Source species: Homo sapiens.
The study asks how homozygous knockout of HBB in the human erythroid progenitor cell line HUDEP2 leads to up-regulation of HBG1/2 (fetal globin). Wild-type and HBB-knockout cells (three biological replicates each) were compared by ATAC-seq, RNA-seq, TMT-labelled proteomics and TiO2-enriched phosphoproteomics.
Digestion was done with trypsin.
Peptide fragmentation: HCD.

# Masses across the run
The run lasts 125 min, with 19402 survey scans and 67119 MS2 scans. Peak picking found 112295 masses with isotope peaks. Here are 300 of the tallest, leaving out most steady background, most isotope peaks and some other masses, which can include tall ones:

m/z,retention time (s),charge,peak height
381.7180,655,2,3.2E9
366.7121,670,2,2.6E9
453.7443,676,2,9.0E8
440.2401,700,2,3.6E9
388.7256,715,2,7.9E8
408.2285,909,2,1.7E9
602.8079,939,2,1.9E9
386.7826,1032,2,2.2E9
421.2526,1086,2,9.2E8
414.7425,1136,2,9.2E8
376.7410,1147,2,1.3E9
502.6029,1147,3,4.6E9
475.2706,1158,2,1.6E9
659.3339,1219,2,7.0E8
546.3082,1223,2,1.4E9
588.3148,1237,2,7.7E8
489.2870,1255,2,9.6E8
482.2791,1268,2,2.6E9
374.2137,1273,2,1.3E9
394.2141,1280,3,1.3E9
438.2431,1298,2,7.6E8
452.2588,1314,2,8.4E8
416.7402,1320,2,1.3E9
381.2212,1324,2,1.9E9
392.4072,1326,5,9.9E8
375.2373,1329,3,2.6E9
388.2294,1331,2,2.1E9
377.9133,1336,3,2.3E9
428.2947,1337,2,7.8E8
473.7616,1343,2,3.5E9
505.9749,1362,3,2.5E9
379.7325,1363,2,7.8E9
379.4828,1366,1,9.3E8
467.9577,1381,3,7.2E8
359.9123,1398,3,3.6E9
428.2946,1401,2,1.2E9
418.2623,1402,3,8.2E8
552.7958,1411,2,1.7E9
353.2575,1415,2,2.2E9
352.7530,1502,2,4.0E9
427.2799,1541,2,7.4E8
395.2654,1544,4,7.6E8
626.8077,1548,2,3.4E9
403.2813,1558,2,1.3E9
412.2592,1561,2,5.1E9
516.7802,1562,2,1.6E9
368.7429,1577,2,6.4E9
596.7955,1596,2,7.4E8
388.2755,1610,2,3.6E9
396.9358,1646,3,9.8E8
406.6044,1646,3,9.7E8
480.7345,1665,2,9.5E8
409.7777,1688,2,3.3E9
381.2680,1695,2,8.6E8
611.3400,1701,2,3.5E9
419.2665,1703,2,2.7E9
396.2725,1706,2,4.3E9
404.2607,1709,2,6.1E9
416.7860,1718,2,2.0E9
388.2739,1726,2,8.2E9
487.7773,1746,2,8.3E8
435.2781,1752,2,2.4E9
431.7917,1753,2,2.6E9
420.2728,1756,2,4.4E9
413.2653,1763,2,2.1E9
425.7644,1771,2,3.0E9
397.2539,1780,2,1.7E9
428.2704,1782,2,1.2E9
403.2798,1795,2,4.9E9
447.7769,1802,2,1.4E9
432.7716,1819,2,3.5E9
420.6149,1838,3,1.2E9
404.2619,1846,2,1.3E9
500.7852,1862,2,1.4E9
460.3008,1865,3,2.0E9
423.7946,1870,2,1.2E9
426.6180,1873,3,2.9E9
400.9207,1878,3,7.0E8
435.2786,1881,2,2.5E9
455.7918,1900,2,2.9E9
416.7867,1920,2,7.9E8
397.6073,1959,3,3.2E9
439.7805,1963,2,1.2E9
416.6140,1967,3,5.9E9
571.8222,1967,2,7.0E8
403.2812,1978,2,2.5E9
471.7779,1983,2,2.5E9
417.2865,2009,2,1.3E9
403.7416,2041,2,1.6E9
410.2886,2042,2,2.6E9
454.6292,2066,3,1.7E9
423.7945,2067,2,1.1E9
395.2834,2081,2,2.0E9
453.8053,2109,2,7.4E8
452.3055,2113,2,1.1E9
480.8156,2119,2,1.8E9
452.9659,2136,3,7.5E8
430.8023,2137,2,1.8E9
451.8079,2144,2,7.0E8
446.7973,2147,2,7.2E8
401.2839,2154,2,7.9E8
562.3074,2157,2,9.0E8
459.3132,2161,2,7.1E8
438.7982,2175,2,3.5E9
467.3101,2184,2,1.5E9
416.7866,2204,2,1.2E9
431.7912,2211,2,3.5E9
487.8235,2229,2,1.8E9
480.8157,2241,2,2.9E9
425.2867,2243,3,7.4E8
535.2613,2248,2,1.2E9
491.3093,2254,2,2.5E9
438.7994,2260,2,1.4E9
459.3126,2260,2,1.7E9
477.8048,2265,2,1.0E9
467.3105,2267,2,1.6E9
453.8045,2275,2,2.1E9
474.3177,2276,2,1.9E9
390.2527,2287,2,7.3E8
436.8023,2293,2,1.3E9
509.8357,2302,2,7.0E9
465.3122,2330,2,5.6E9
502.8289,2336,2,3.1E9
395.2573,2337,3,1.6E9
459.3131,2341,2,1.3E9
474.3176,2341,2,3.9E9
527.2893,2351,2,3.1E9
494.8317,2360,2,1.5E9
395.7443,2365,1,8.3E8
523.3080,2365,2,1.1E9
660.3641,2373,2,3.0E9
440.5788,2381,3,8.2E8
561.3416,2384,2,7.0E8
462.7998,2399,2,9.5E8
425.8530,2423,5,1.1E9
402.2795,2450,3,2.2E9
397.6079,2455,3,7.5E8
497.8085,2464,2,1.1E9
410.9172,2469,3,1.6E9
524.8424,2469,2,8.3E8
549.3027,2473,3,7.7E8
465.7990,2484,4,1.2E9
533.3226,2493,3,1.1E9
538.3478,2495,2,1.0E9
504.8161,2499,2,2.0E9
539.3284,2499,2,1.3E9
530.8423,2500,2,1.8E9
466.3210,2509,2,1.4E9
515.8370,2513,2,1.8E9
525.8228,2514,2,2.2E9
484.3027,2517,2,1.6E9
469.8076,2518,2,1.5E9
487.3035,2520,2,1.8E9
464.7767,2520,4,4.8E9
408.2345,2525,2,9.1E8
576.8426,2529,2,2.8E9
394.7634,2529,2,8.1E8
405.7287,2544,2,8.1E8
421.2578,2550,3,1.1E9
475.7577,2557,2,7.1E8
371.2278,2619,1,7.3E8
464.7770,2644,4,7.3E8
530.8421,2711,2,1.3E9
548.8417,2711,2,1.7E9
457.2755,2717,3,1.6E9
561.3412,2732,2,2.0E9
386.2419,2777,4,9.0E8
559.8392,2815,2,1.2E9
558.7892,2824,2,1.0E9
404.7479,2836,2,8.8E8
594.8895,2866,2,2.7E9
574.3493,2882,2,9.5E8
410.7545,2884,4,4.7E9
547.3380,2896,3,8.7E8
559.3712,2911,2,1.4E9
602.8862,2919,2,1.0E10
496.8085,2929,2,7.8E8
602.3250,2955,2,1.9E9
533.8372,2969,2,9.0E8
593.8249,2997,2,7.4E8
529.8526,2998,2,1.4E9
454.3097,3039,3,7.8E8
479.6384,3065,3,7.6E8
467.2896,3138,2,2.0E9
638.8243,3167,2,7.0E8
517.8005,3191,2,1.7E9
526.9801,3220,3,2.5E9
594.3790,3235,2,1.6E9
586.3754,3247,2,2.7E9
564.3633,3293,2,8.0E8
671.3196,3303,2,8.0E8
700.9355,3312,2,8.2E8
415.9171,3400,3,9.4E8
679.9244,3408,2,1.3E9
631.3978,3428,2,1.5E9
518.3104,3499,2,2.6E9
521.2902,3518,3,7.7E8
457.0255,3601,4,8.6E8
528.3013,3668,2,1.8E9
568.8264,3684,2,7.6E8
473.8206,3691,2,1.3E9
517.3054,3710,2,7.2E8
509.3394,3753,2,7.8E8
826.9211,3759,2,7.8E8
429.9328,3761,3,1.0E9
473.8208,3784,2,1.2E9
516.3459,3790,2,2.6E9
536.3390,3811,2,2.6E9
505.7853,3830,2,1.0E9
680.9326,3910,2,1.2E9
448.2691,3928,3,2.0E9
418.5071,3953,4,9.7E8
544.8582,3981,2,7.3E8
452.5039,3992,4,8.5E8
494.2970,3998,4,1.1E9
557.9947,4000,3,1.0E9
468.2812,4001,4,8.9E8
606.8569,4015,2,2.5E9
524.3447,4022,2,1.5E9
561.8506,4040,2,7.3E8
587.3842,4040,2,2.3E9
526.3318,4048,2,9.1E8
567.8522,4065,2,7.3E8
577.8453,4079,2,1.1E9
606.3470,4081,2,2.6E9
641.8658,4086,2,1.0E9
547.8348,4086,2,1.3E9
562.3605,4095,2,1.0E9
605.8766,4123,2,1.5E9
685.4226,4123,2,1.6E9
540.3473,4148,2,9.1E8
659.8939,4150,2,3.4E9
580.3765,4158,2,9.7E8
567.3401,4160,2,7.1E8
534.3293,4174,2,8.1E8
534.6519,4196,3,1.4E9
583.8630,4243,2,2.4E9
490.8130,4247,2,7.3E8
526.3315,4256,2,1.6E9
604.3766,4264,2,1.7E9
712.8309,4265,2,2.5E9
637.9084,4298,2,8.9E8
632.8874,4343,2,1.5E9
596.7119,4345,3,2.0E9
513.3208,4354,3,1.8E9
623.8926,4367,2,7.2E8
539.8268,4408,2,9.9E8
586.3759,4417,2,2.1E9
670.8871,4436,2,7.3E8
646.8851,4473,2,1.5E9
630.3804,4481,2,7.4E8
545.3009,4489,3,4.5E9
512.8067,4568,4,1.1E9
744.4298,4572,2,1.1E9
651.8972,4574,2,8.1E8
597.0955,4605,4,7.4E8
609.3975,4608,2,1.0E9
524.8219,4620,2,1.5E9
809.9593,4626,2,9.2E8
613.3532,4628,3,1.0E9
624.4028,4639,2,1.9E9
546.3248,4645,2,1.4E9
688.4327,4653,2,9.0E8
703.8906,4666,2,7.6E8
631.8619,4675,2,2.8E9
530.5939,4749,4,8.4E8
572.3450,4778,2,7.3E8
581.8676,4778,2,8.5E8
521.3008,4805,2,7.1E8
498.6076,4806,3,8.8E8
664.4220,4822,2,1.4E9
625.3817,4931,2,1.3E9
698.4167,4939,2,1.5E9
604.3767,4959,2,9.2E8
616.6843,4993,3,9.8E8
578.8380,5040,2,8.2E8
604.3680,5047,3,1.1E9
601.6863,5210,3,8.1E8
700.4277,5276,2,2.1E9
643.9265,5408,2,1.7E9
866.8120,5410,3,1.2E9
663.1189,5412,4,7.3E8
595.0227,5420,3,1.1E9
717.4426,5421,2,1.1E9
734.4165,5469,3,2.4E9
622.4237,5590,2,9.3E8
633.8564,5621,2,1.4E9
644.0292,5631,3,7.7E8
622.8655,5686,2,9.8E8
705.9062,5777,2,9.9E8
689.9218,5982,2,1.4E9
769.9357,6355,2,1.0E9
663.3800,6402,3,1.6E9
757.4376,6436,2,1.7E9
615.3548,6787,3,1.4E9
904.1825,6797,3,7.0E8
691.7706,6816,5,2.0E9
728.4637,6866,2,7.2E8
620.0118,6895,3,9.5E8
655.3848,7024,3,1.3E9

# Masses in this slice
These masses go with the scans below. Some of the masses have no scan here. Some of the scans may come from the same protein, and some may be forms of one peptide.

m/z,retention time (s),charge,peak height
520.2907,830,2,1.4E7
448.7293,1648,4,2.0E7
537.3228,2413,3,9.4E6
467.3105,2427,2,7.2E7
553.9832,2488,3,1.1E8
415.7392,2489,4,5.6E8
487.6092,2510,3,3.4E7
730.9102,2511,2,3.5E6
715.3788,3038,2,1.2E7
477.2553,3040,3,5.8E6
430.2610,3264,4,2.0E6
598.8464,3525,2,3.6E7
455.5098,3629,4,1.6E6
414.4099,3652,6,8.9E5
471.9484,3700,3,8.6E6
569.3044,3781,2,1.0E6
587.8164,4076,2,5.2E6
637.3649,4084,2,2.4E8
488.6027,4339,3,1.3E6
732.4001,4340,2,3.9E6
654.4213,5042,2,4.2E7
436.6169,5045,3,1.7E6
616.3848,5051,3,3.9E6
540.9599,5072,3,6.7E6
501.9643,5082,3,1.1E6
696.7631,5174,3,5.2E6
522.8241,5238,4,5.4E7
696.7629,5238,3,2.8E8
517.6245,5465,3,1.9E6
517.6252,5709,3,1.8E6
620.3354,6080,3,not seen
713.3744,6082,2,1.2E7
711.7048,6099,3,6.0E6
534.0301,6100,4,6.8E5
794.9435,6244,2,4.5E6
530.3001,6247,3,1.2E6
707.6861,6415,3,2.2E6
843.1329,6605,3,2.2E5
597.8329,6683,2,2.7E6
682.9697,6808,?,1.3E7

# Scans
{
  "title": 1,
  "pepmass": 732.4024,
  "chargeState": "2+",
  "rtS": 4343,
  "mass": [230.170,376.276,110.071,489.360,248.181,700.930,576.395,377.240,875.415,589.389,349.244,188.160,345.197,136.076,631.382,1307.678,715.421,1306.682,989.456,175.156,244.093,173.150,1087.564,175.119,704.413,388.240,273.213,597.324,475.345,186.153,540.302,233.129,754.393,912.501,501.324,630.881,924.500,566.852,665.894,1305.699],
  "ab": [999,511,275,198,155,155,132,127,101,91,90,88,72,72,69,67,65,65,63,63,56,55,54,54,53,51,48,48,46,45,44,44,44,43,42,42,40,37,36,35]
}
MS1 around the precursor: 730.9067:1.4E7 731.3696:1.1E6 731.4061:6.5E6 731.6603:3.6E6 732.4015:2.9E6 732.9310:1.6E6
Peptide candidates:
  (+229.16)-FYGYDNVK(+229.16) | 99%
Source protein: Cell division cycle-associated 7-like protein (CDCA7L, Q96GN5)
Fragment assignments: 376.276: y1, 475.345: y2, 589.389: y3, 704.413: y4, 924.500: y6, 1087.564: y7, 377.240: b1, 540.302: b2, 597.324: b3, 875.415: b5, 989.456: b6, 349.244: a1, 136.076: imm. Y, 230.170: cleaved tag

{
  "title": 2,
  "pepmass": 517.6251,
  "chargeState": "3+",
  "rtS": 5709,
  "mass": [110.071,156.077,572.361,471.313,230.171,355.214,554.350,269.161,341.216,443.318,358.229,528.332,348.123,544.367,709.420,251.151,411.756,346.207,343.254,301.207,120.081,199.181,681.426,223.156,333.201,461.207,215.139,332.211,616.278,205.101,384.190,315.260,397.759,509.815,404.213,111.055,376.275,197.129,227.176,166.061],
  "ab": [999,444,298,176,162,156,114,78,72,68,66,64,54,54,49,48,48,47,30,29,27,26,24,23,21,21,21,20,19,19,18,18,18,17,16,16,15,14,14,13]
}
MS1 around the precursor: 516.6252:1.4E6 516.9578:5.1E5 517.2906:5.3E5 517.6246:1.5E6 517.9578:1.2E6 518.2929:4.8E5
Peptide candidates:
  (+229.16)-AGLTHIITMDLH | 85%
  (+229.16)-AGLTHLITMDLH | 10%
Source protein: Phosphoribosyl pyrophosphate synthase-associated protein 1 (PRPSAP1, Q14558) (or a close relative)
Fragment assignments, assuming the first: 156.077: y1, 269.161: y2, 384.190: y3, 616.278: y5, 301.207: b1, 358.229: b2, 471.313: b3, 572.361: b4, 709.420: b5, 355.214: b5^2, 411.756: b6^2, 251.151: y2-H2O, 554.350: b4-H2O, 346.207: b5-H2O^2, 509.815: b8-H2O^2, 443.318: a3, 544.367: a4, 681.426: a5, 197.129: internal-LT-H2O, 199.181: internal-II-CO, 215.139: internal-LT, 227.176: internal-II, 348.123: internal-TMD, 461.207: internal-ITMD, 110.071: imm. H, 230.171: cleaved tag

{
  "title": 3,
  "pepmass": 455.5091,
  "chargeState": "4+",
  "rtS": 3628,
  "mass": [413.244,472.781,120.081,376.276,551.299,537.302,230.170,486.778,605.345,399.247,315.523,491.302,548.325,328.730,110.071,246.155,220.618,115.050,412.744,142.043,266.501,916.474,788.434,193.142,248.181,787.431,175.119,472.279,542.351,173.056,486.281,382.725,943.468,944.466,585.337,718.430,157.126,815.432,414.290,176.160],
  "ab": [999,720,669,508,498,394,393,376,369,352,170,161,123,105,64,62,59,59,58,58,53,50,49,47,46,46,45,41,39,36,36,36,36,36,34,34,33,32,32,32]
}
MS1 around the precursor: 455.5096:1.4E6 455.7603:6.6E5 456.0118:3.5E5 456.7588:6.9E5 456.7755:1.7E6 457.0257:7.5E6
Peptide candidates:
  RC[+71.0371]K[+229.1629]HFELGGDK[+229.1629] | 90%
Source protein: Large ribosomal subunit protein eL42 (RPL36A, P83881) (or a close relative)
Fragment assignments: 376.276: y1, 491.302: y2, 246.155: y2^2, 548.325: y3, 605.345: y4, 718.430: y5, 413.244: b4^2, 486.778: b5^2, 551.299: b6^2, 115.050: internal-GG, 173.056: internal-GD, 110.071: imm. H, 120.081: imm. F, 230.170: cleaved tag

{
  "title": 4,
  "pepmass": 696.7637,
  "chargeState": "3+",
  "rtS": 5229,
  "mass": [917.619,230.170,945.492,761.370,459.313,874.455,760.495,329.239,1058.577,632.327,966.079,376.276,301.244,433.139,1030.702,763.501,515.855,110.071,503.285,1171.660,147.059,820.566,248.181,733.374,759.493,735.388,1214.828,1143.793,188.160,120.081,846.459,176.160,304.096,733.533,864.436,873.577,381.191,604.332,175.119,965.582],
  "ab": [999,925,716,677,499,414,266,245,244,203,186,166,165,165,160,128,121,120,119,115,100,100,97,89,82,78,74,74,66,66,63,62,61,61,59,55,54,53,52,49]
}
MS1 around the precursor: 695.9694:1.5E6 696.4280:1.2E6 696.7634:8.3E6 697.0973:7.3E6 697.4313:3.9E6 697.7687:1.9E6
Peptide candidates:
  [+229.1629]-VC[+71.0371]EEIAIIPSK[+229.1629]K[+229.1629] | 90%
Source protein: Small ribosomal subunit protein eS17 (RPS17, P08708)
Fragment assignments: 376.276: y1, 733.533: y2, 820.566: y3, 917.619: y4, 459.313: y4^2, 1030.702: y5, 515.855: y5^2, 1143.793: y6, 1214.828: y7, 329.239: b1, 503.285: b2, 632.327: b3, 761.370: b4, 874.455: b5, 945.492: b6, 1058.577: b7, 1171.660: b8, 301.244: a1, 604.332: a3, 733.374: a4, 846.459: a5, 304.096: internal-C[+71.0371]E, 433.139: internal-C[+71.0371]EE, 230.170: cleaved tag

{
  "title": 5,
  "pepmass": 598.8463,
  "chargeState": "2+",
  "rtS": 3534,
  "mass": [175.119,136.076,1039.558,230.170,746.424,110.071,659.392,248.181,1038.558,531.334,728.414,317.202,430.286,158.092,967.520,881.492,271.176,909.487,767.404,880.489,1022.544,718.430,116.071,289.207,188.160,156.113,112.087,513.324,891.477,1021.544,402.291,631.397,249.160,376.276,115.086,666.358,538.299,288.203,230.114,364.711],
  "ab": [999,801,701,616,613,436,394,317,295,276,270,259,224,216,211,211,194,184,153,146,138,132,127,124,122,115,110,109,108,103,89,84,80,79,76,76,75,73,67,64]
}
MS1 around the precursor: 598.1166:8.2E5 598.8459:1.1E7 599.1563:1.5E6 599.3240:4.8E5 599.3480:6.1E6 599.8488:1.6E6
Peptide candidates:
  (+229.16)-SLTQSYLR | 99%
Source protein: Nuclear pore complex protein Nup98-Nup96 (NUP98, P52948)
Fragment assignments: 175.119: y1, 288.203: y2, 538.299: y4, 666.358: y5, 767.404: y6, 880.489: y7, 317.202: b1, 430.286: b2, 531.334: b3, 659.392: b4, 746.424: b5, 909.487: b6, 158.092: y1-NH3, 271.176: y2-NH3, 513.324: b3-H2O, 728.414: b5-H2O, 891.477: b6-H2O, 289.207: a1, 402.291: a2, 631.397: a4, 718.430: a5, 881.492: a6, 230.114: internal-TQ, 112.087: imm. R-NH3, 136.076: imm. Y, 230.170: cleaved tag

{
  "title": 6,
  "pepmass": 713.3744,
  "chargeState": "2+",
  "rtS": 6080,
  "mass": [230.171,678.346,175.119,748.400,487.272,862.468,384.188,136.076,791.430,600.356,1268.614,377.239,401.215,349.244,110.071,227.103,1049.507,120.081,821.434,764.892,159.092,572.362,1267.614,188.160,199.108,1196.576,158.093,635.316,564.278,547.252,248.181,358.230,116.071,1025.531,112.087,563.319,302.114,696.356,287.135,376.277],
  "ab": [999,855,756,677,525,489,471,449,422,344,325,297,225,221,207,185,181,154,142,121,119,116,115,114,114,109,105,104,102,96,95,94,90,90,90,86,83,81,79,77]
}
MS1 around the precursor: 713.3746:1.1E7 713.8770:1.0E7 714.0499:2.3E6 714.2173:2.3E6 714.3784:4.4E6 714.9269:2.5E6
Peptide candidates:
  (+229.16)-FWDLAYPER | 99%
Source protein: Phosphoinositide 3-kinase regulatory subunit 4 (PIK3R4, Q99570)
Fragment assignments: 175.119: y1, 401.215: y3, 564.278: y4, 635.316: y5, 748.400: y6, 1049.507: y8, 377.239: b1, 563.319: b2, 678.346: b3, 791.430: b4, 862.468: b5, 1025.531: b6, 158.093: y1-NH3, 287.135: y2-NH3, 384.188: y3-NH3, 547.252: y4-NH3, 349.244: a1, 199.108: internal-PE-CO, 227.103: internal-PE, 302.114: internal-WD, 112.087: imm. R-NH3, 120.081: imm. F, 136.076: imm. Y, 159.092: imm. W, 230.171: cleaved tag

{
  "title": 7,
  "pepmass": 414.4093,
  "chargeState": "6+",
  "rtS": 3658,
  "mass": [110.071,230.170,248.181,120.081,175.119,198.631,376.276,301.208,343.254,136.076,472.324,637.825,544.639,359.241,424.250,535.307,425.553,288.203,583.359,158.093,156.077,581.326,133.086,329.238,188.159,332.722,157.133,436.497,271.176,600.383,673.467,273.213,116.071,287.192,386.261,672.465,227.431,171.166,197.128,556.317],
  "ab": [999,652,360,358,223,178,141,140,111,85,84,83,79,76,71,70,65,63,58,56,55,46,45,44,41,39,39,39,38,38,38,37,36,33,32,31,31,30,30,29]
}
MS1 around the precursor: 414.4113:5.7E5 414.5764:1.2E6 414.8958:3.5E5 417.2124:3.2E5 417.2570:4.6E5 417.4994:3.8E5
Peptide candidates: not identified

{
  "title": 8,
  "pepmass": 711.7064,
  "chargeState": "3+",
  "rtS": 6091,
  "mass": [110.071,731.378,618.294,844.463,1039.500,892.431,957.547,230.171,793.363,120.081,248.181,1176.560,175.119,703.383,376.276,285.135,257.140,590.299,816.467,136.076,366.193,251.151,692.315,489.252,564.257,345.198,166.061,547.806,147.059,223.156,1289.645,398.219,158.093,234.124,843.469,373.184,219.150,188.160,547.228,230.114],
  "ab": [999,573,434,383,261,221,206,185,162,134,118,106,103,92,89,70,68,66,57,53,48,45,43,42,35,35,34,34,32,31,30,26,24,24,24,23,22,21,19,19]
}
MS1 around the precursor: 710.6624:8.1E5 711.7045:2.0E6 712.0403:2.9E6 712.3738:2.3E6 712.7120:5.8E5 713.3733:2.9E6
Peptide candidates:
  [+229.1629]-DGSELILHFVTQC[+71.0371]NTR | 90%
Source protein: Ubiquinone biosynthesis protein COQ9, mitochondrial (COQ9, O75208)
Fragment assignments: 175.119: y1, 564.257: y4, 692.315: y5, 793.363: y6, 892.431: y7, 1039.500: y8, 1176.560: y9, 1289.645: y10, 345.198: b1, 489.252: b3, 618.294: b4, 731.378: b5, 844.463: b6, 957.547: b7, 547.806: b8^2, 158.093: y1-NH3, 373.184: y3-NH3, 547.228: y4-NH3, 590.299: a4, 703.383: a5, 816.467: a6, 223.156: internal-LH-CO, 230.114: internal-TQ, 251.151: internal-LH, 257.140: internal-HF-CO, 285.135: internal-HF, 398.219: internal-LHF, 110.071: imm. H, 120.081: imm. F, 230.171: cleaved tag

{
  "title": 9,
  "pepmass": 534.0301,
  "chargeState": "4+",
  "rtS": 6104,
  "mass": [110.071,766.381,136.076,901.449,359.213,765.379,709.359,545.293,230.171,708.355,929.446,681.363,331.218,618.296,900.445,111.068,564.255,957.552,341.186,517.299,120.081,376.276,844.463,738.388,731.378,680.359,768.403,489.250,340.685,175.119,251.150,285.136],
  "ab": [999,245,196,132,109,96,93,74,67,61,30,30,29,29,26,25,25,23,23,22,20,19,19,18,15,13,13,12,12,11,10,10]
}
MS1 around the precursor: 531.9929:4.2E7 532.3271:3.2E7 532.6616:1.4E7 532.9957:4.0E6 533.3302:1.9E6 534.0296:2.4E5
Same neutral mass as scan 8, at another charge and at about the same time. The peaks in common include that scan's b3, b4, b5, b6, b7, y1 and y4.
Peptide candidates:
  [+229.1629]-DGSELILHFVTQC[+71.0371]NTR | 90%
Source protein: Ubiquinone biosynthesis protein COQ9, mitochondrial (COQ9, O75208)
Fragment assignments: 175.119: y1, 564.255: y4, 489.250: b3, 618.296: b4, 731.378: b5, 844.463: b6, 957.552: b7, 251.150: internal-LH, 285.136: internal-HF, 110.071: imm. H, 120.081: imm. F, 230.171: cleaved tag

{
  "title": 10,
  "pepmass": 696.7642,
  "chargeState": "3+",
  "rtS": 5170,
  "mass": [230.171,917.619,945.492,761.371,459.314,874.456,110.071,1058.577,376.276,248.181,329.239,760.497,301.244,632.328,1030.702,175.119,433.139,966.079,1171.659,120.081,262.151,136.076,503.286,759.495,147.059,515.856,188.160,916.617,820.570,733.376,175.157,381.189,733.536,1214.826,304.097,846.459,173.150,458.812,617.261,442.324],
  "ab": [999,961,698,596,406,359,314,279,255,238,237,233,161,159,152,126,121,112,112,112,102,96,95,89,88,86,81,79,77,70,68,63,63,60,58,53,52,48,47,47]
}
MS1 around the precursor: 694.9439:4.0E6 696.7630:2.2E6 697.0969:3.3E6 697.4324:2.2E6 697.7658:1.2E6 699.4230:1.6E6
Same precursor as scan 4. Shared peaks include that scan's y1, y2, y3, y4, y4^2, y5, y5^2 and y7.
Peptide candidates:
  [+229.1629]-VC[+71.0371]EEIAIIPSK[+229.1629]K[+229.1629] | 90%
Source protein: Small ribosomal subunit protein eS17 (RPS17, P08708)
Fragment assignments: 376.276: y1, 733.536: y2, 820.570: y3, 917.619: y4, 459.314: y4^2, 1030.702: y5, 515.856: y5^2, 1214.826: y7, 329.239: b1, 503.286: b2, 632.328: b3, 761.371: b4, 874.456: b5, 945.492: b6, 1058.577: b7, 1171.659: b8, 301.244: a1, 733.376: a4, 846.459: a5, 304.097: internal-C[+71.0371]E, 433.139: internal-C[+71.0371]EE, 230.171: cleaved tag

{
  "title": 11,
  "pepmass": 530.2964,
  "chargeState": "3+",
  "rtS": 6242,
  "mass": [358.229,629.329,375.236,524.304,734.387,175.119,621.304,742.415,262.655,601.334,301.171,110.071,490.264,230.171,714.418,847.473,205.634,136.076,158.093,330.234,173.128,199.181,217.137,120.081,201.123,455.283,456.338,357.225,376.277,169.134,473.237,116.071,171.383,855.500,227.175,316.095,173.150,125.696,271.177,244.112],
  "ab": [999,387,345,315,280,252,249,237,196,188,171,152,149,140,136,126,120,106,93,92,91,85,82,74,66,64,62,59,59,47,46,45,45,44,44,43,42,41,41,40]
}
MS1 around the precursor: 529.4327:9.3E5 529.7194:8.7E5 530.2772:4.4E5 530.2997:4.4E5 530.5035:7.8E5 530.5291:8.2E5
Peptide candidates:
  [+229.1629]-QPC[+71.0371]ILLMDSLR | 90%
Source protein: Sentrin-specific protease 6 (SENP6, Q9GZR1)
Fragment assignments: 175.119: y1, 375.236: y3, 490.264: y4, 621.304: y5, 734.387: y6, 847.473: y7, 358.229: b1, 455.283: b2, 629.329: b3, 742.415: b4, 855.500: b5, 158.093: y1-NH3, 271.177: y2-NH3, 357.225: y3-H2O, 473.237: y4-NH3, 330.234: a1, 601.334: a3, 714.418: a4, 173.128: internal-SL-CO, 199.181: internal-IL-CO, 201.123: internal-SL, 227.175: internal-IL, 230.171: cleaved tag

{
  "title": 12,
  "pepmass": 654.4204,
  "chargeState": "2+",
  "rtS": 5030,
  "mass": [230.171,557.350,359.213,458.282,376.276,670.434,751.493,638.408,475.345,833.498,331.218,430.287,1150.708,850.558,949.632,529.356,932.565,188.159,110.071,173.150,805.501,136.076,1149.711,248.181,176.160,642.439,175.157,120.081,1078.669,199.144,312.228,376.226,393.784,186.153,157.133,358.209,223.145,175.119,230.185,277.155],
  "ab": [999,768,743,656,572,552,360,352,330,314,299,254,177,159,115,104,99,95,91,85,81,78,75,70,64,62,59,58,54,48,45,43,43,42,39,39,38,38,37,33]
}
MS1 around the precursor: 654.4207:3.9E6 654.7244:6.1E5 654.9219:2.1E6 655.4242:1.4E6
Peptide candidates:
  (+229.16)-EVVLYVK(+229.16) | 99%
Source protein: eIF5-mimic protein 1 (BZW2, Q9Y6E2)
Fragment assignments: 376.276: y1, 475.345: y2, 638.408: y3, 751.493: y4, 850.558: y5, 949.632: y6, 359.213: b1, 458.282: b2, 557.350: b3, 670.434: b4, 833.498: b5, 932.565: b6, 331.218: a1, 430.287: a2, 529.356: a3, 642.439: a4, 805.501: a5, 199.144: internal-VV, 277.155: internal-LY, 312.228: internal-VVL, 376.226: internal-VLY, 136.076: imm. Y, 230.171: cleaved tag

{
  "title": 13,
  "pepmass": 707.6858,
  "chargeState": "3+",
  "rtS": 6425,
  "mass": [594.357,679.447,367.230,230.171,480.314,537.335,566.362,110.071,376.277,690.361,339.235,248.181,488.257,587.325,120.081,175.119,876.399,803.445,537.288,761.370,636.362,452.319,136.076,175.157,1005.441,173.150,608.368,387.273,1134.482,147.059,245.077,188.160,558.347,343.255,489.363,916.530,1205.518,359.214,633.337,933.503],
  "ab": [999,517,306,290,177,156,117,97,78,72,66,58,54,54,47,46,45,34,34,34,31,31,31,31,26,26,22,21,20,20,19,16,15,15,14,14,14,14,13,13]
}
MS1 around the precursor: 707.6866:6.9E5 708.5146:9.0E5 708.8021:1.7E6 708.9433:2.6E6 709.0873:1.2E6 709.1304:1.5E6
Peptide candidates:
  [+229.1629]-EEVC[+71.0371]DEEALLGMDLVR | 90%
Source protein: Secernin-3 (SCRN3, Q0VDG4)
Fragment assignments: 175.119: y1, 387.273: y3, 633.337: y5, 690.361: y6, 803.445: y7, 916.530: y8, 359.214: b1, 488.257: b2, 587.325: b3, 761.370: b4, 876.399: b5, 1005.441: b6, 1134.482: b7, 1205.518: b8, 230.171: cleaved tag

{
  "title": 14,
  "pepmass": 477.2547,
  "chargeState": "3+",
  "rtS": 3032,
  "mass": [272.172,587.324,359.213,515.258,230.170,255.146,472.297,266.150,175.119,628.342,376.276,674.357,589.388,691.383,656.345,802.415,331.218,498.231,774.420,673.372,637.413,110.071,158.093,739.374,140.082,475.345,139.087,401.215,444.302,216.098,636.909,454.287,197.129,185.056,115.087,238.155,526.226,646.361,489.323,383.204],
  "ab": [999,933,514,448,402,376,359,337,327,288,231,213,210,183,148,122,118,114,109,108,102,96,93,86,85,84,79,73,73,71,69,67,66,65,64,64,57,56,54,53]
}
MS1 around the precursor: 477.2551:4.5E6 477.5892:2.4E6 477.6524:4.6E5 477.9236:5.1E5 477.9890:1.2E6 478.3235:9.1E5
Peptide candidates:
  (+229.16)-ELDSQLNEPR | 99%
Source protein: Nuclear pore complex protein Nup98-Nup96 (NUP98, P52948)
Fragment assignments: 175.119: y1, 272.172: y2, 401.215: y3, 515.258: y4, 628.342: y5, 359.213: b1, 472.297: b2, 587.324: b3, 674.357: b4, 802.415: b5, 158.093: y1-NH3, 255.146: y2-NH3, 383.204: y3-H2O, 498.231: y4-NH3, 739.374: y6-NH3, 454.287: b2-H2O, 656.345: b4-H2O, 331.218: a1, 444.302: a2, 646.361: a4, 774.420: a5, 216.098: internal-SQ, 230.170: cleaved tag

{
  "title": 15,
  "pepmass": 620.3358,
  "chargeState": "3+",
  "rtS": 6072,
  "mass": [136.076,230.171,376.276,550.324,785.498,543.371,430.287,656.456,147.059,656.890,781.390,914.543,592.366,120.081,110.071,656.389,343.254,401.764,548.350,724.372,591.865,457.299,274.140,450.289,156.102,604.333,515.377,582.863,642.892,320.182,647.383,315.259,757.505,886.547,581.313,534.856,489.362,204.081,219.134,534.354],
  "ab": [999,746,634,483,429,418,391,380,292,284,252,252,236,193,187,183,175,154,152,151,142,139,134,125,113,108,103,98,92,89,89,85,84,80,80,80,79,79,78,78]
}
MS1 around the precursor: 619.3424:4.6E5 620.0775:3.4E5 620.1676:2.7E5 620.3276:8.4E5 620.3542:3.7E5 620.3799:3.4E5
Peptide candidates:
  [+229.1629]-LSLLEEYGC[+71.0371]C[+71.0371]K[+229.1629] picked at isotope +1 | 90%
Source protein: Serine/threonine-protein kinase PLK1 (PLK1, P53350)
Fragment assignments: 376.276: y1, 550.324: y2, 724.372: y3, 781.390: y4, 343.254: b1, 430.287: b2, 543.371: b3, 656.456: b4, 785.498: b5, 914.543: b6, 315.259: a1, 515.377: a3, 757.505: a5, 886.547: a6, 136.076: imm. Y, 230.171: cleaved tag

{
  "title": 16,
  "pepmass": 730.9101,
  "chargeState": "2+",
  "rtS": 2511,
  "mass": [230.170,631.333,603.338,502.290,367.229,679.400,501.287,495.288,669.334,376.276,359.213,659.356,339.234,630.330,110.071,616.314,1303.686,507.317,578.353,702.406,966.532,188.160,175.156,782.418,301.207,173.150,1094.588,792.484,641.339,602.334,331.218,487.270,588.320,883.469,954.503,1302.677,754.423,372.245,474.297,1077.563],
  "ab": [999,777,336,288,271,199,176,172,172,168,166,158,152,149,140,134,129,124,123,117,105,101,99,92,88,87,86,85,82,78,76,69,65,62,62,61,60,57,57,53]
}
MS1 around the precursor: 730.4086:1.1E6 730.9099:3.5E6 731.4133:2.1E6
Peptide candidates:
  [+229.1629]-HQC[+71.0371]ITAMK[+229.1629] | 90%
Source protein: Nuclear pore complex protein Nup98-Nup96 (NUP98, P52948)
Fragment assignments: 376.276: y1, 507.317: y2, 578.353: y3, 679.400: y4, 792.484: y5, 966.532: y6, 1094.588: y7, 367.229: b1, 495.288: b2, 669.334: b3, 782.418: b4, 883.469: b5, 954.503: b6, 1077.563: y7-NH3, 339.234: a1, 641.339: a3, 754.423: a4, 110.071: imm. H, 230.170: cleaved tag

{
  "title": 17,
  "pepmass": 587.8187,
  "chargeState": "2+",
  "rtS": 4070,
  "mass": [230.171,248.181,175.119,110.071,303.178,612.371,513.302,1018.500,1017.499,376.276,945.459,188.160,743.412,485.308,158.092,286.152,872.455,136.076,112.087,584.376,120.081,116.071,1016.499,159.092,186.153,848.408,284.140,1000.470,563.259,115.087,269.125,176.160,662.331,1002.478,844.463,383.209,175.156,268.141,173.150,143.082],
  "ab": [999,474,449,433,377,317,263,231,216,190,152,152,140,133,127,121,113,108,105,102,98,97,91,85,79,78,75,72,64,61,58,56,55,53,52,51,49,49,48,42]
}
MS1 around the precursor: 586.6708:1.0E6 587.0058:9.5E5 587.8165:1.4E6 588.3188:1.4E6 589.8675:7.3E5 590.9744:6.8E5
Peptide candidates:
  (+229.16)-PWVMEQR | 99%
Source protein: Protein O-GlcNAcase (OGA, O60502)
Fragment assignments: 175.119: y1, 303.178: y2, 563.259: y4, 662.331: y5, 848.408: y6, 513.302: b2, 612.371: b3, 743.412: b4, 872.455: b5, 158.092: y1-NH3, 286.152: y2-NH3, 485.308: a2, 584.376: a3, 844.463: a5, 112.087: imm. R-NH3, 159.092: imm. W, 230.171: cleaved tag

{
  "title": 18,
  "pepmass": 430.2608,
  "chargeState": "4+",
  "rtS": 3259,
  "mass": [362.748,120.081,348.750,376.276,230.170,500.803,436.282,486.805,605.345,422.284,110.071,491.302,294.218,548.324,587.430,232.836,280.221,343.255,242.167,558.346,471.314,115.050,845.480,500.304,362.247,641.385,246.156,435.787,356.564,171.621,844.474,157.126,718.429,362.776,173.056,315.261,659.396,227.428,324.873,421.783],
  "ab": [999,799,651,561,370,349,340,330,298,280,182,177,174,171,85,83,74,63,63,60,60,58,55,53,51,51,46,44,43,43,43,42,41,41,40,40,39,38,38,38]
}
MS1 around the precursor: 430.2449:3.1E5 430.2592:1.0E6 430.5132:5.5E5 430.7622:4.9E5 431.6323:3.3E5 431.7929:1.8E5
Compared with scan 3, this peptide measures about 100.99 Da lighter. Shared peaks include that scan's y1, y2, y2^2, y3, y4 and y5. Moved by the same mass, divided by the ion's charge: that scan's b4^2 to 362.748 (b2^2 here), b5^2 to 436.282 (b3^2 here), b6^2 to 500.803 (b4^2 here).
Peptide candidates:
  (+229.16)-K(+229.16)HFELGGDK(+229.16) | 99%
Source protein: Large ribosomal subunit protein eL42 (RPL36A, P83881) (or a close relative)
Fragment assignments: 376.276: y1, 491.302: y2, 246.156: y2^2, 548.324: y3, 605.345: y4, 718.429: y5, 587.430: b1, 294.218: b1^2, 362.748: b2^2, 242.167: b2^3, 436.282: b3^2, 500.803: b4^2, 115.050: internal-GG, 173.056: internal-GD, 110.071: imm. H, 120.081: imm. F, 230.170: cleaved tag

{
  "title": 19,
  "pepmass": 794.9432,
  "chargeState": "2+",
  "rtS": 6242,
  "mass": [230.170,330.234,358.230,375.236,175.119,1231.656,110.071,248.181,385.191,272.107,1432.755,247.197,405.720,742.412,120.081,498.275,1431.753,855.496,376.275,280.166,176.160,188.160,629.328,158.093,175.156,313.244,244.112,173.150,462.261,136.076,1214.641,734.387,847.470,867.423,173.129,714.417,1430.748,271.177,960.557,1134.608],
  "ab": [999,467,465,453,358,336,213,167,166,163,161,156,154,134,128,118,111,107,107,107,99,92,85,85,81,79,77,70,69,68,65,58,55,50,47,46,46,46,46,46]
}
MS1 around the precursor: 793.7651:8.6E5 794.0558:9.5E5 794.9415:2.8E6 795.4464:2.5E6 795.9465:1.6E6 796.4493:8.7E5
The same neutral mass as scan 11, in a different charge state and at about the same time. Shared peaks include that scan's b1, b3, b4, b5, y1, y3, y6 and y7.
Peptide candidates:
  [+229.1629]-QPC[+71.0371]ILLMDSLR | 90%
Source protein: Sentrin-specific protease 6 (SENP6, Q9GZR1)
Fragment assignments: 175.119: y1, 375.236: y3, 734.387: y6, 847.470: y7, 960.557: y8, 1134.608: y9, 1231.656: y10, 358.230: b1, 629.328: b3, 742.412: b4, 855.496: b5, 1214.641: b8, 158.093: y1-NH3, 271.177: y2-NH3, 330.234: a1, 714.417: a4, 244.112: internal-PC[+71.0371]-CO, 272.107: internal-PC[+71.0371], 385.191: internal-PC[+71.0371]I, 498.275: internal-PC[+71.0371]IL, 230.170: cleaved tag

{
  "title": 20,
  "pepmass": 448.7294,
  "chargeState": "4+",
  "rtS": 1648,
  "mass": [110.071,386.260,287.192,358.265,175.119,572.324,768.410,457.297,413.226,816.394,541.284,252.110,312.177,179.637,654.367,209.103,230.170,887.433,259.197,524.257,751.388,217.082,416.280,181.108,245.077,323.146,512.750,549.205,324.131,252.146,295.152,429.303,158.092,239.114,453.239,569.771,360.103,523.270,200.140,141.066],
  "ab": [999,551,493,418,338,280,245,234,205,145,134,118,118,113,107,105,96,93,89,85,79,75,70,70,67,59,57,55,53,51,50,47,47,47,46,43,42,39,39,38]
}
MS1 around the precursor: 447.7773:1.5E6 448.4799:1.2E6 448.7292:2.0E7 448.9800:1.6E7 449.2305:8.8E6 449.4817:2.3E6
Peptide candidates:
  (+229.16)-GVADEDAHNIQTHR | 99%
Source protein: G1/S-specific cyclin-E1 (CCNE1, P24864)
Fragment assignments: 175.119: y1, 312.177: y2, 413.226: y3, 541.284: y4, 654.367: y5, 768.410: y6, 453.239: y7^2, 287.192: b1, 386.260: b2, 457.297: b3, 572.324: b4, 816.394: b6, 887.433: b7, 512.750: b8^2, 569.771: b9^2, 158.092: y1-NH3, 295.152: y2-NH3, 523.270: y4-H2O, 524.257: y4-NH3, 751.388: y6-NH3, 259.197: a1, 358.265: a2, 429.303: a3, 181.108: internal-AH-CO, 209.103: internal-AH, 217.082: internal-DE-CO, 239.114: internal-TH, 245.077: internal-DE, 252.110: internal-HN, 323.146: internal-AHN, 324.131: internal-DAH, 360.103: internal-DED, 110.071: imm. H, 230.170: cleaved tag

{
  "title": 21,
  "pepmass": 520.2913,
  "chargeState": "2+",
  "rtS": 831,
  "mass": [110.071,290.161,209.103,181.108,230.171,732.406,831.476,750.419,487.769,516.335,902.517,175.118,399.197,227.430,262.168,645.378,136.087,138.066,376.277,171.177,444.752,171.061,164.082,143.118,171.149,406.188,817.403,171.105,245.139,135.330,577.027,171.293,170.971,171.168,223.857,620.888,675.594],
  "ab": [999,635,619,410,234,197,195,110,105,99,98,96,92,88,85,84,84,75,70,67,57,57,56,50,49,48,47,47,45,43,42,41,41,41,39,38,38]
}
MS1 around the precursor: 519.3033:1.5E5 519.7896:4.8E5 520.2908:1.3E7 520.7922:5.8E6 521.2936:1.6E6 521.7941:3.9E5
Peptide candidates: no peptide assigned

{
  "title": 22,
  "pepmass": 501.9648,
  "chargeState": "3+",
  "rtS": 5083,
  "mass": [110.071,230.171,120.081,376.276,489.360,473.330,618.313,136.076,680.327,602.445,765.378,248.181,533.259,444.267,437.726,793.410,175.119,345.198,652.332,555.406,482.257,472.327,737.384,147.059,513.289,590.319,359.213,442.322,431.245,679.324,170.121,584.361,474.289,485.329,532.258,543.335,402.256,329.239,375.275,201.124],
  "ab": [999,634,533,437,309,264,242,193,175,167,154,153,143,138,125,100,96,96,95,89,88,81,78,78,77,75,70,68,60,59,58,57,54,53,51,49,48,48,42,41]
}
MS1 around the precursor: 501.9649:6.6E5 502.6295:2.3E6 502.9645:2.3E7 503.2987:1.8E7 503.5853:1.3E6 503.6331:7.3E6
Peptide candidates:
  [+229.1629]-DVC[+71.0371]FHLLK[+229.1629] | 90%
Source protein: Nuclear pore complex protein Nup98-Nup96 (NUP98, P52948)
Fragment assignments: 376.276: y1, 489.360: y2, 602.445: y3, 345.198: b1, 444.267: b2, 618.313: b3, 765.378: b4, 590.319: a3, 737.384: a4, 110.071: imm. H, 120.081: imm. F, 230.171: cleaved tag

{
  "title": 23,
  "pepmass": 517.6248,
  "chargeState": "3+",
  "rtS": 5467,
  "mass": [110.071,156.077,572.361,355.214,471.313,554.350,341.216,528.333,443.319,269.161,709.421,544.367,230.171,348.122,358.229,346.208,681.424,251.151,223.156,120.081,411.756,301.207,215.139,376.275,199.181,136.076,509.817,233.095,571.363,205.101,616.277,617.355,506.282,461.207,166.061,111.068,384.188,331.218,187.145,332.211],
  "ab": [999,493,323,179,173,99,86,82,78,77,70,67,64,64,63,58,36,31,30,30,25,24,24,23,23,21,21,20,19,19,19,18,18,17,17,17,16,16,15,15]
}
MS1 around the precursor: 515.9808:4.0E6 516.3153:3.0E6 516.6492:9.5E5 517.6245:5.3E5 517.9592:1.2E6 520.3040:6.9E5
Same precursor as scan 2, but 4 min earlier. Shared peaks include that scan's b4, b5, b5^2, b6^2, y1, y2, y3 and y5.
Peptide candidates:
  (+229.16)-AGLTHIITMDLH | 85%
  (+229.16)-AGLTHLITMDLH | 10%
Source protein: Phosphoribosyl pyrophosphate synthase-associated protein 1 (PRPSAP1, Q14558) (or a close relative)
Fragment assignments, assuming the first: 156.077: y1, 269.161: y2, 384.188: y3, 616.277: y5, 301.207: b1, 358.229: b2, 471.313: b3, 572.361: b4, 709.421: b5, 355.214: b5^2, 411.756: b6^2, 251.151: y2-H2O, 554.350: b4-H2O, 346.208: b5-H2O^2, 509.817: b8-H2O^2, 443.319: a3, 544.367: a4, 681.424: a5, 187.145: internal-LT-CO, 205.101: internal-TM-CO, 215.139: internal-LT, 233.095: internal-TM, 348.122: internal-TMD, 461.207: internal-ITMD, 110.071: imm. H, 230.171: cleaved tag

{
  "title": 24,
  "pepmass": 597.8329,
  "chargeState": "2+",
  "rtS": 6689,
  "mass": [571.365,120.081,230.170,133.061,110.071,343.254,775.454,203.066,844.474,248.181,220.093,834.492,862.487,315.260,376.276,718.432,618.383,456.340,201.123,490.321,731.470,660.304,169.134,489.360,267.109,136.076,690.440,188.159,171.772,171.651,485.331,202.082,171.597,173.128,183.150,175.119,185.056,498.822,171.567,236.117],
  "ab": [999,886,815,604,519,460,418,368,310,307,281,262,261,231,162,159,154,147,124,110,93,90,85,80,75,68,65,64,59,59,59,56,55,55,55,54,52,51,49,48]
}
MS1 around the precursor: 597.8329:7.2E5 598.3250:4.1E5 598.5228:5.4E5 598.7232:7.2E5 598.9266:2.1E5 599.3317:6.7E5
Peptide candidates:
  (+229.16)-LLDFGSLSN | 99%
Source protein: Small ribosomal subunit protein eS17 (RPS17, P08708)
Fragment assignments: 133.061: y1, 220.093: y2, 343.254: b1, 456.340: b2, 571.365: b3, 718.432: b4, 775.454: b5, 862.487: b6, 202.082: y2-H2O, 203.066: y2-NH3, 844.474: b6-H2O, 315.260: a1, 690.440: a4, 834.492: a6, 173.128: internal-SL-CO, 201.123: internal-SL, 120.081: imm. F, 230.170: cleaved tag

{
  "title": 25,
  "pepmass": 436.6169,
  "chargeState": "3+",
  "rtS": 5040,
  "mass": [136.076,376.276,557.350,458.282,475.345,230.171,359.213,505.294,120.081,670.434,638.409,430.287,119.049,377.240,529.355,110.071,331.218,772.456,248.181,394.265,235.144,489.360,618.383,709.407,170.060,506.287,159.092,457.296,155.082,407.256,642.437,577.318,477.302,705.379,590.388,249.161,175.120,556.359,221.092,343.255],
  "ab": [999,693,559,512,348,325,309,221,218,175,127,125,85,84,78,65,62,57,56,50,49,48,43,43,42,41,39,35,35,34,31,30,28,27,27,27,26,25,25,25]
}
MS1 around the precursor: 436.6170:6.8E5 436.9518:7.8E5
Same neutral mass as scan 12, in a different charge state and at about the same time. The peaks in common include that scan's b1, b2, b3, b4, y1, y2 and y3.
Peptide candidates:
  (+229.16)-EVVLYVK(+229.16) | 99%
Source protein: eIF5-mimic protein 1 (BZW2, Q9Y6E2)
Fragment assignments: 376.276: y1, 475.345: y2, 638.409: y3, 359.213: b1, 458.282: b2, 557.350: b3, 670.434: b4, 331.218: a1, 430.287: a2, 529.355: a3, 642.437: a4, 136.076: imm. Y, 230.171: cleaved tag

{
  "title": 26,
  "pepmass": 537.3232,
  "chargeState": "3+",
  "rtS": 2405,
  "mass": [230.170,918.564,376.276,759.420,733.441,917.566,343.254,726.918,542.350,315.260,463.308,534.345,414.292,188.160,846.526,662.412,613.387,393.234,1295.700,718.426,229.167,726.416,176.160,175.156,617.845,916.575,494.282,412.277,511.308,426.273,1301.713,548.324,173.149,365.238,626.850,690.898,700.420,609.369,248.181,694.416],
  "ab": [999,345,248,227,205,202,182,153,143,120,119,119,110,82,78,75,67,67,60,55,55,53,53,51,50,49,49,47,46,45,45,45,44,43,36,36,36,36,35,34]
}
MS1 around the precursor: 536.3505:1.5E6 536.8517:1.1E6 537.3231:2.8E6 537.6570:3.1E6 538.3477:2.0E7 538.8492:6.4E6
Peptide candidates:
  (+229.16)-YTK(+229.16)PNGDK(+229.16) | 98%
Source protein: Protein O-GlcNAcase (OGA, O60502)
Fragment assignments: 376.276: y1, 548.324: y3, 759.420: y5, 609.369: y7^2, 393.234: b1, 494.282: b2, 426.273: b3^2, 617.845: b7^2, 365.238: a1, 230.170: cleaved tag

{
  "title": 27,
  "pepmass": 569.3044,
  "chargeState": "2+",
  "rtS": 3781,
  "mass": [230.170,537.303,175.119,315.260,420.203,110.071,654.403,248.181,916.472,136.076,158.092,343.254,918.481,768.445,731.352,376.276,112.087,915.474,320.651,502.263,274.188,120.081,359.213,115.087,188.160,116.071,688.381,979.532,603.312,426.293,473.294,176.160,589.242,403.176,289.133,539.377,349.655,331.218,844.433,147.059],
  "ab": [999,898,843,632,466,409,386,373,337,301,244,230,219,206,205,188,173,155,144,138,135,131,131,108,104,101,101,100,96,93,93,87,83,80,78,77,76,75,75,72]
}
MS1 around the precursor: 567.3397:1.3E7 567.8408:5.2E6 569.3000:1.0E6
Peptide candidates:
  (+229.16)-IM(+15.99)LDNMR | 95%
Source protein: Secernin-3 (SCRN3, Q0VDG4)
Fragment assignments: 175.119: y1, 420.203: y3, 343.254: b1, 158.092: y1-NH3, 289.133: y2-NH3, 403.176: y3-NH3, 731.352: y6-CH4SO, 426.293: b2-CH4SO, 539.377: b3-CH4SO, 654.403: b4-CH4SO, 768.445: b5-CH4SO, 315.260: a1, 537.303: precursor-CH4SO^2, 112.087: imm. R-NH3, 230.170: cleaved tag

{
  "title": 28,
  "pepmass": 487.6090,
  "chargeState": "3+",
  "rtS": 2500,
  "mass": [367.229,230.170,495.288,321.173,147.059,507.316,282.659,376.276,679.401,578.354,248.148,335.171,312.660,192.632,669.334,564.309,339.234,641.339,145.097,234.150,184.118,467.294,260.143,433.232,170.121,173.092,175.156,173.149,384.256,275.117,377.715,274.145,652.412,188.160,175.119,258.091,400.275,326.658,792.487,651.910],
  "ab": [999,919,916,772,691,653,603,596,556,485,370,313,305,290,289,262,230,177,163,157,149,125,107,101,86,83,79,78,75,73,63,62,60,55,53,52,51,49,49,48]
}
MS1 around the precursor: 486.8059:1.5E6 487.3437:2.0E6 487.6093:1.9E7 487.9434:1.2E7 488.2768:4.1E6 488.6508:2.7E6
Same neutral mass as scan 16, at another charge and at about the same time. The peaks in common include scan 16's b1, b2, b3, y1, y2, y3, y4 and y5.
Peptide candidates:
  [+229.1629]-HQC[+71.0371]ITAMK[+229.1629] | 90%
Source protein: Nuclear pore complex protein Nup98-Nup96 (NUP98, P52948)
Fragment assignments: 376.276: y1, 507.316: y2, 578.354: y3, 679.401: y4, 792.487: y5, 367.229: b1, 184.118: b1^2, 495.288: b2, 248.148: b2^2, 669.334: b3, 335.171: b3^2, 326.658: b3-NH3^2, 433.232: b5-H2O^2, 339.234: a1, 467.294: a2, 641.339: a3, 145.097: internal-TA-CO, 173.092: internal-TA, 230.170: cleaved tag

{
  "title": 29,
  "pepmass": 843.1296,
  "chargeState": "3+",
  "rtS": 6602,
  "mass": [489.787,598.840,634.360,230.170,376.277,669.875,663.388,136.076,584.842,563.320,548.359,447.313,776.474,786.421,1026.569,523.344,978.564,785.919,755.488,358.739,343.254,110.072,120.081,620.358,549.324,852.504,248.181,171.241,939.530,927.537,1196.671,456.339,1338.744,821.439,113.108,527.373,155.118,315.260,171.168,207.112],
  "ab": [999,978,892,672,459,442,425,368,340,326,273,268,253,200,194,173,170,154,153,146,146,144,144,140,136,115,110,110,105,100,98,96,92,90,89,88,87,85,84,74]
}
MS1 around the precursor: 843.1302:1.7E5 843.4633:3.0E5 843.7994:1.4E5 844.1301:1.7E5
Peptide candidates:
  (+229.16)-K(+229.16)EFDFAAAYSYLDTAK(+229.16) | 99%
Source protein: Secernin-3 (SCRN3, Q0VDG4)
Fragment assignments: 376.277: y1, 447.313: y2, 548.359: y3, 663.388: y4, 776.474: y5, 939.530: y6, 1026.569: y7, 358.739: b2^2, 978.564: b4, 489.787: b4^2, 563.320: b5^2, 1196.671: b6, 598.840: b6^2, 634.360: b7^2, 1338.744: b8, 669.875: b8^2, 785.919: b10-H2O^2, 120.081: imm. F, 136.076: imm. Y, 230.170: cleaved tag, 786.421: b10-H2O^2+i

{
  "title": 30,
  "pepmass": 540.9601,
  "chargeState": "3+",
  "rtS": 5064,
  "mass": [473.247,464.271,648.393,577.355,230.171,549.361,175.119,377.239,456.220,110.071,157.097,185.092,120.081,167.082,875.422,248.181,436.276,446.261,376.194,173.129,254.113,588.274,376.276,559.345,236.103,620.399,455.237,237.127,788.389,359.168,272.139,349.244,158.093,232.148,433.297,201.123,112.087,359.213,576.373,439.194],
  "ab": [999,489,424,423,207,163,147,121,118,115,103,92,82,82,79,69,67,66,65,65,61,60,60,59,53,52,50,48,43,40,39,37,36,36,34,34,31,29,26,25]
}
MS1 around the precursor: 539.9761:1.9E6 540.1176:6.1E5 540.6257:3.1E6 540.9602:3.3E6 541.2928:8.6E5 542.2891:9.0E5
Peptide candidates:
  (+229.16)-FSIAPSSLDPSNR picked at isotope +1 | 99%
Source protein: Serine/threonine-protein kinase PLK1 (PLK1, P53350)
Fragment assignments: 175.119: y1, 376.194: y3, 473.247: y4, 237.127: y4^2, 588.274: y5, 788.389: y7, 875.422: y8, 377.239: b1, 464.271: b2, 577.355: b3, 648.393: b4, 158.093: y1-NH3, 272.139: y2-NH3, 359.168: y3-NH3, 455.237: y4-H2O, 456.220: y4-NH3, 446.261: b2-H2O, 559.345: b3-H2O, 349.244: a1, 436.276: a2, 549.361: a3, 620.399: a4, 157.097: internal-PS-CO, 167.082: internal-PS-H2O, 173.129: internal-SI-CO, 185.092: internal-PS, 201.123: internal-SI, 112.087: imm. R-NH3, 120.081: imm. F, 230.171: cleaved tag

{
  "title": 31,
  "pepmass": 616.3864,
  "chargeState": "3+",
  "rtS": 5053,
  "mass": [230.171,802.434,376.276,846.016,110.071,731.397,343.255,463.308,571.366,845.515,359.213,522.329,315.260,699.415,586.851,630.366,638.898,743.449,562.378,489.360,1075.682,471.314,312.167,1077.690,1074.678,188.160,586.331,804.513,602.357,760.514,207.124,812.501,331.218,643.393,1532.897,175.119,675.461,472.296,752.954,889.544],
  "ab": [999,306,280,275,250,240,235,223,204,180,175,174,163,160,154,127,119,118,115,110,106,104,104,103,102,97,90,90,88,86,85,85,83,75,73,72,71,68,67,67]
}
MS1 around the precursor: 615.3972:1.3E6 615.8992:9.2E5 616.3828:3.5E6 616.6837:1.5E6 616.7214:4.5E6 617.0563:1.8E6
Peptide candidates:
  (+229.16)-LLDK(+229.16)DELVSK(+229.16) | 99%
Source protein: tRNA (guanosine(18)-2'-O)-methyltransferase TARBP1 (TARBP1, Q13395)
Fragment assignments: 376.276: y1, 463.308: y2, 562.378: y3, 675.461: y4, 638.898: y7^2, 752.954: y9^2, 343.255: b1, 571.366: b3, 522.329: b5^2, 586.851: b6^2, 643.393: b7^2, 315.260: a1, 230.171: cleaved tag
Probably mixed in: (+229.16)-LQMEAPHIIVGTPGR (3+, m/z 616.68): 175.119: y1, 471.314: b2, 586.331: y6, 602.357: b3, 699.415: y7, 731.397: b4, 802.434: b5, 812.501: y8

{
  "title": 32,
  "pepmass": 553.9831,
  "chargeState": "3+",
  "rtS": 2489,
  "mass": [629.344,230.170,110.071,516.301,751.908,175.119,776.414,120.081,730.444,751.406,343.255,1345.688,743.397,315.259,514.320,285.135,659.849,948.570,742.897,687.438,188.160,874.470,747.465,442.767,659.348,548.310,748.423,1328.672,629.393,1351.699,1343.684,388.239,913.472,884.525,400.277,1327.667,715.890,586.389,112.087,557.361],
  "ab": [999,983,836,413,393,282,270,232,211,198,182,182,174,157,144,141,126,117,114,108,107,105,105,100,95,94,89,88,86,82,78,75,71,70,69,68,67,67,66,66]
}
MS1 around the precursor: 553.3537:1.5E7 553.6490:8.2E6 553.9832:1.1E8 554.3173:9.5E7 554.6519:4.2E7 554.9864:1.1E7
Peptide candidates:
  (+229.16)-LGNDFHTNK(+229.16)R | 99%
Source protein: Small ribosomal subunit protein eS17 (RPS17, P08708)
Fragment assignments: 175.119: y1, 747.465: y4, 884.525: y5, 442.767: y5^2, 516.301: y6^2, 659.348: y9^2, 343.255: b1, 400.277: b2, 514.320: b3, 629.344: b4, 776.414: b5, 913.472: b6, 629.393: y3-NH3, 730.444: y4-NH3, 315.259: a1, 748.423: a5, 548.310: precursor-NH3^3, 285.135: internal-FH, 110.071: imm. H, 112.087: imm. R-NH3, 120.081: imm. F, 230.170: cleaved tag, 659.849: y9^2+i

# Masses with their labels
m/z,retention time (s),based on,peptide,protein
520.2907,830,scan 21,unassigned,-
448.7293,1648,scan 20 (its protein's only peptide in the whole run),(+229.16)-GVADEDAHNIQTHR,CCNE1 (rests on one peptide)
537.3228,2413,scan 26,(+229.16)-YTK(+229.16)PNGDK(+229.16),OGA
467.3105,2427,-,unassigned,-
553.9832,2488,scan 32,(+229.16)-LGNDFHTNK(+229.16)R,RPS17
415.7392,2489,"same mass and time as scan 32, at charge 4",(+229.16)-LGNDFHTNK(+229.16)R,RPS17
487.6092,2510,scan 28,[+229.1629]-HQC[+71.0371]ITAMK[+229.1629],NUP98
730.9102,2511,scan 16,[+229.1629]-HQC[+71.0371]ITAMK[+229.1629],NUP98
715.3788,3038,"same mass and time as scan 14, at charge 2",(+229.16)-ELDSQLNEPR,NUP98
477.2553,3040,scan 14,(+229.16)-ELDSQLNEPR,NUP98
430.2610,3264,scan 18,(+229.16)-K(+229.16)HFELGGDK(+229.16),RPL36A (or a close relative)
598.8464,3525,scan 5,(+229.16)-SLTQSYLR,NUP98
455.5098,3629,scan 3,RC[+71.0371]K[+229.1629]HFELGGDK[+229.1629],RPL36A (or a close relative)
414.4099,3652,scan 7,unassigned,-
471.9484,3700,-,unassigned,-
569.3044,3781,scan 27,(+229.16)-IM(+15.99)LDNMR,SCRN3
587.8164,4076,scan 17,(+229.16)-PWVMEQR,OGA
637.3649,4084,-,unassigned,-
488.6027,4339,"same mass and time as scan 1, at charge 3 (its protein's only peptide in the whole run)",(+229.16)-FYGYDNVK(+229.16),CDCA7L (rests on one peptide)
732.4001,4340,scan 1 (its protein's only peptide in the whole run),(+229.16)-FYGYDNVK(+229.16),CDCA7L (rests on one peptide)
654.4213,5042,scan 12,(+229.16)-EVVLYVK(+229.16),BZW2
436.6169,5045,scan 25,(+229.16)-EVVLYVK(+229.16),BZW2
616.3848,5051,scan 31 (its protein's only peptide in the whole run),(+229.16)-LLDK(+229.16)DELVSK(+229.16),TARBP1 (rests on one peptide)
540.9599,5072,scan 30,(+229.16)-FSIAPSSLDPSNR picked at isotope +1,PLK1
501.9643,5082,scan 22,[+229.1629]-DVC[+71.0371]FHLLK[+229.1629],NUP98
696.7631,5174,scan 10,[+229.1629]-VC[+71.0371]EEIAIIPSK[+229.1629]K[+229.1629],RPS17
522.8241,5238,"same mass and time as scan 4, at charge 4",[+229.1629]-VC[+71.0371]EEIAIIPSK[+229.1629]K[+229.1629],RPS17
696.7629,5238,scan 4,[+229.1629]-VC[+71.0371]EEIAIIPSK[+229.1629]K[+229.1629],RPS17
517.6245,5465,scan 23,(+229.16)-AGLTHIITMDLH,PRPSAP1 (or a close relative)
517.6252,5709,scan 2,(+229.16)-AGLTHIITMDLH,PRPSAP1 (or a close relative)
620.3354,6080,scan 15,[+229.1629]-LSLLEEYGC[+71.0371]C[+71.0371]K[+229.1629] picked at isotope +1,PLK1
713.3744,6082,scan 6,(+229.16)-FWDLAYPER,PIK3R4
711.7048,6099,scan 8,[+229.1629]-DGSELILHFVTQC[+71.0371]NTR,COQ9
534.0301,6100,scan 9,[+229.1629]-DGSELILHFVTQC[+71.0371]NTR,COQ9
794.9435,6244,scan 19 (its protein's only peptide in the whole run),[+229.1629]-QPC[+71.0371]ILLMDSLR,SENP6 (rests on one peptide)
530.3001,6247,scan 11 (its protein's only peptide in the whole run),[+229.1629]-QPC[+71.0371]ILLMDSLR,SENP6 (rests on one peptide)
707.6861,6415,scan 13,[+229.1629]-EEVC[+71.0371]DEEALLGMDLVR,SCRN3
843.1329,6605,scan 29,(+229.16)-K(+229.16)EFDFAAAYSYLDTAK(+229.16),SCRN3
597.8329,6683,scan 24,(+229.16)-LLDFGSLSN,RPS17
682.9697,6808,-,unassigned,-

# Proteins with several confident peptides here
- Scans 3 and 18: 2 peptides of Large ribosomal subunit protein eL42 (RPL36A, P83881). These scans cover residues 87-97 of its 106 residues. Each could also come from a close relative.
- Scans 4, 10, 24 and 32: 3 peptides of Small ribosomal subunit protein eS17 (RPS17, P08708). These scans cover residues 24-45 and 108-116 of its 135 residues.
- Scans 5, 14, 16, 22 and 28: 4 peptides of Nuclear pore complex protein Nup98-Nup96 (NUP98, P52948). These scans cover residues 186-193, 1285-1294, 1490-1497 and 1803-1810 of its 1817 residues.
- Scans 13, 27 and 29: 3 peptides of Secernin-3 (SCRN3, Q0VDG4). These scans cover residues 99-114, 217-232 and 369-375 of its 424 residues.
- Scans 15 and 30: 2 peptides of Serine/threonine-protein kinase PLK1 (PLK1, P53350). These scans cover residues 325-337 and 564-574 of its 603 residues.
- Scans 17 and 26: 2 peptides of Protein O-GlcNAcase (OGA, O60502). These scans cover residues 72-78 and 805-812 of its 916 residues.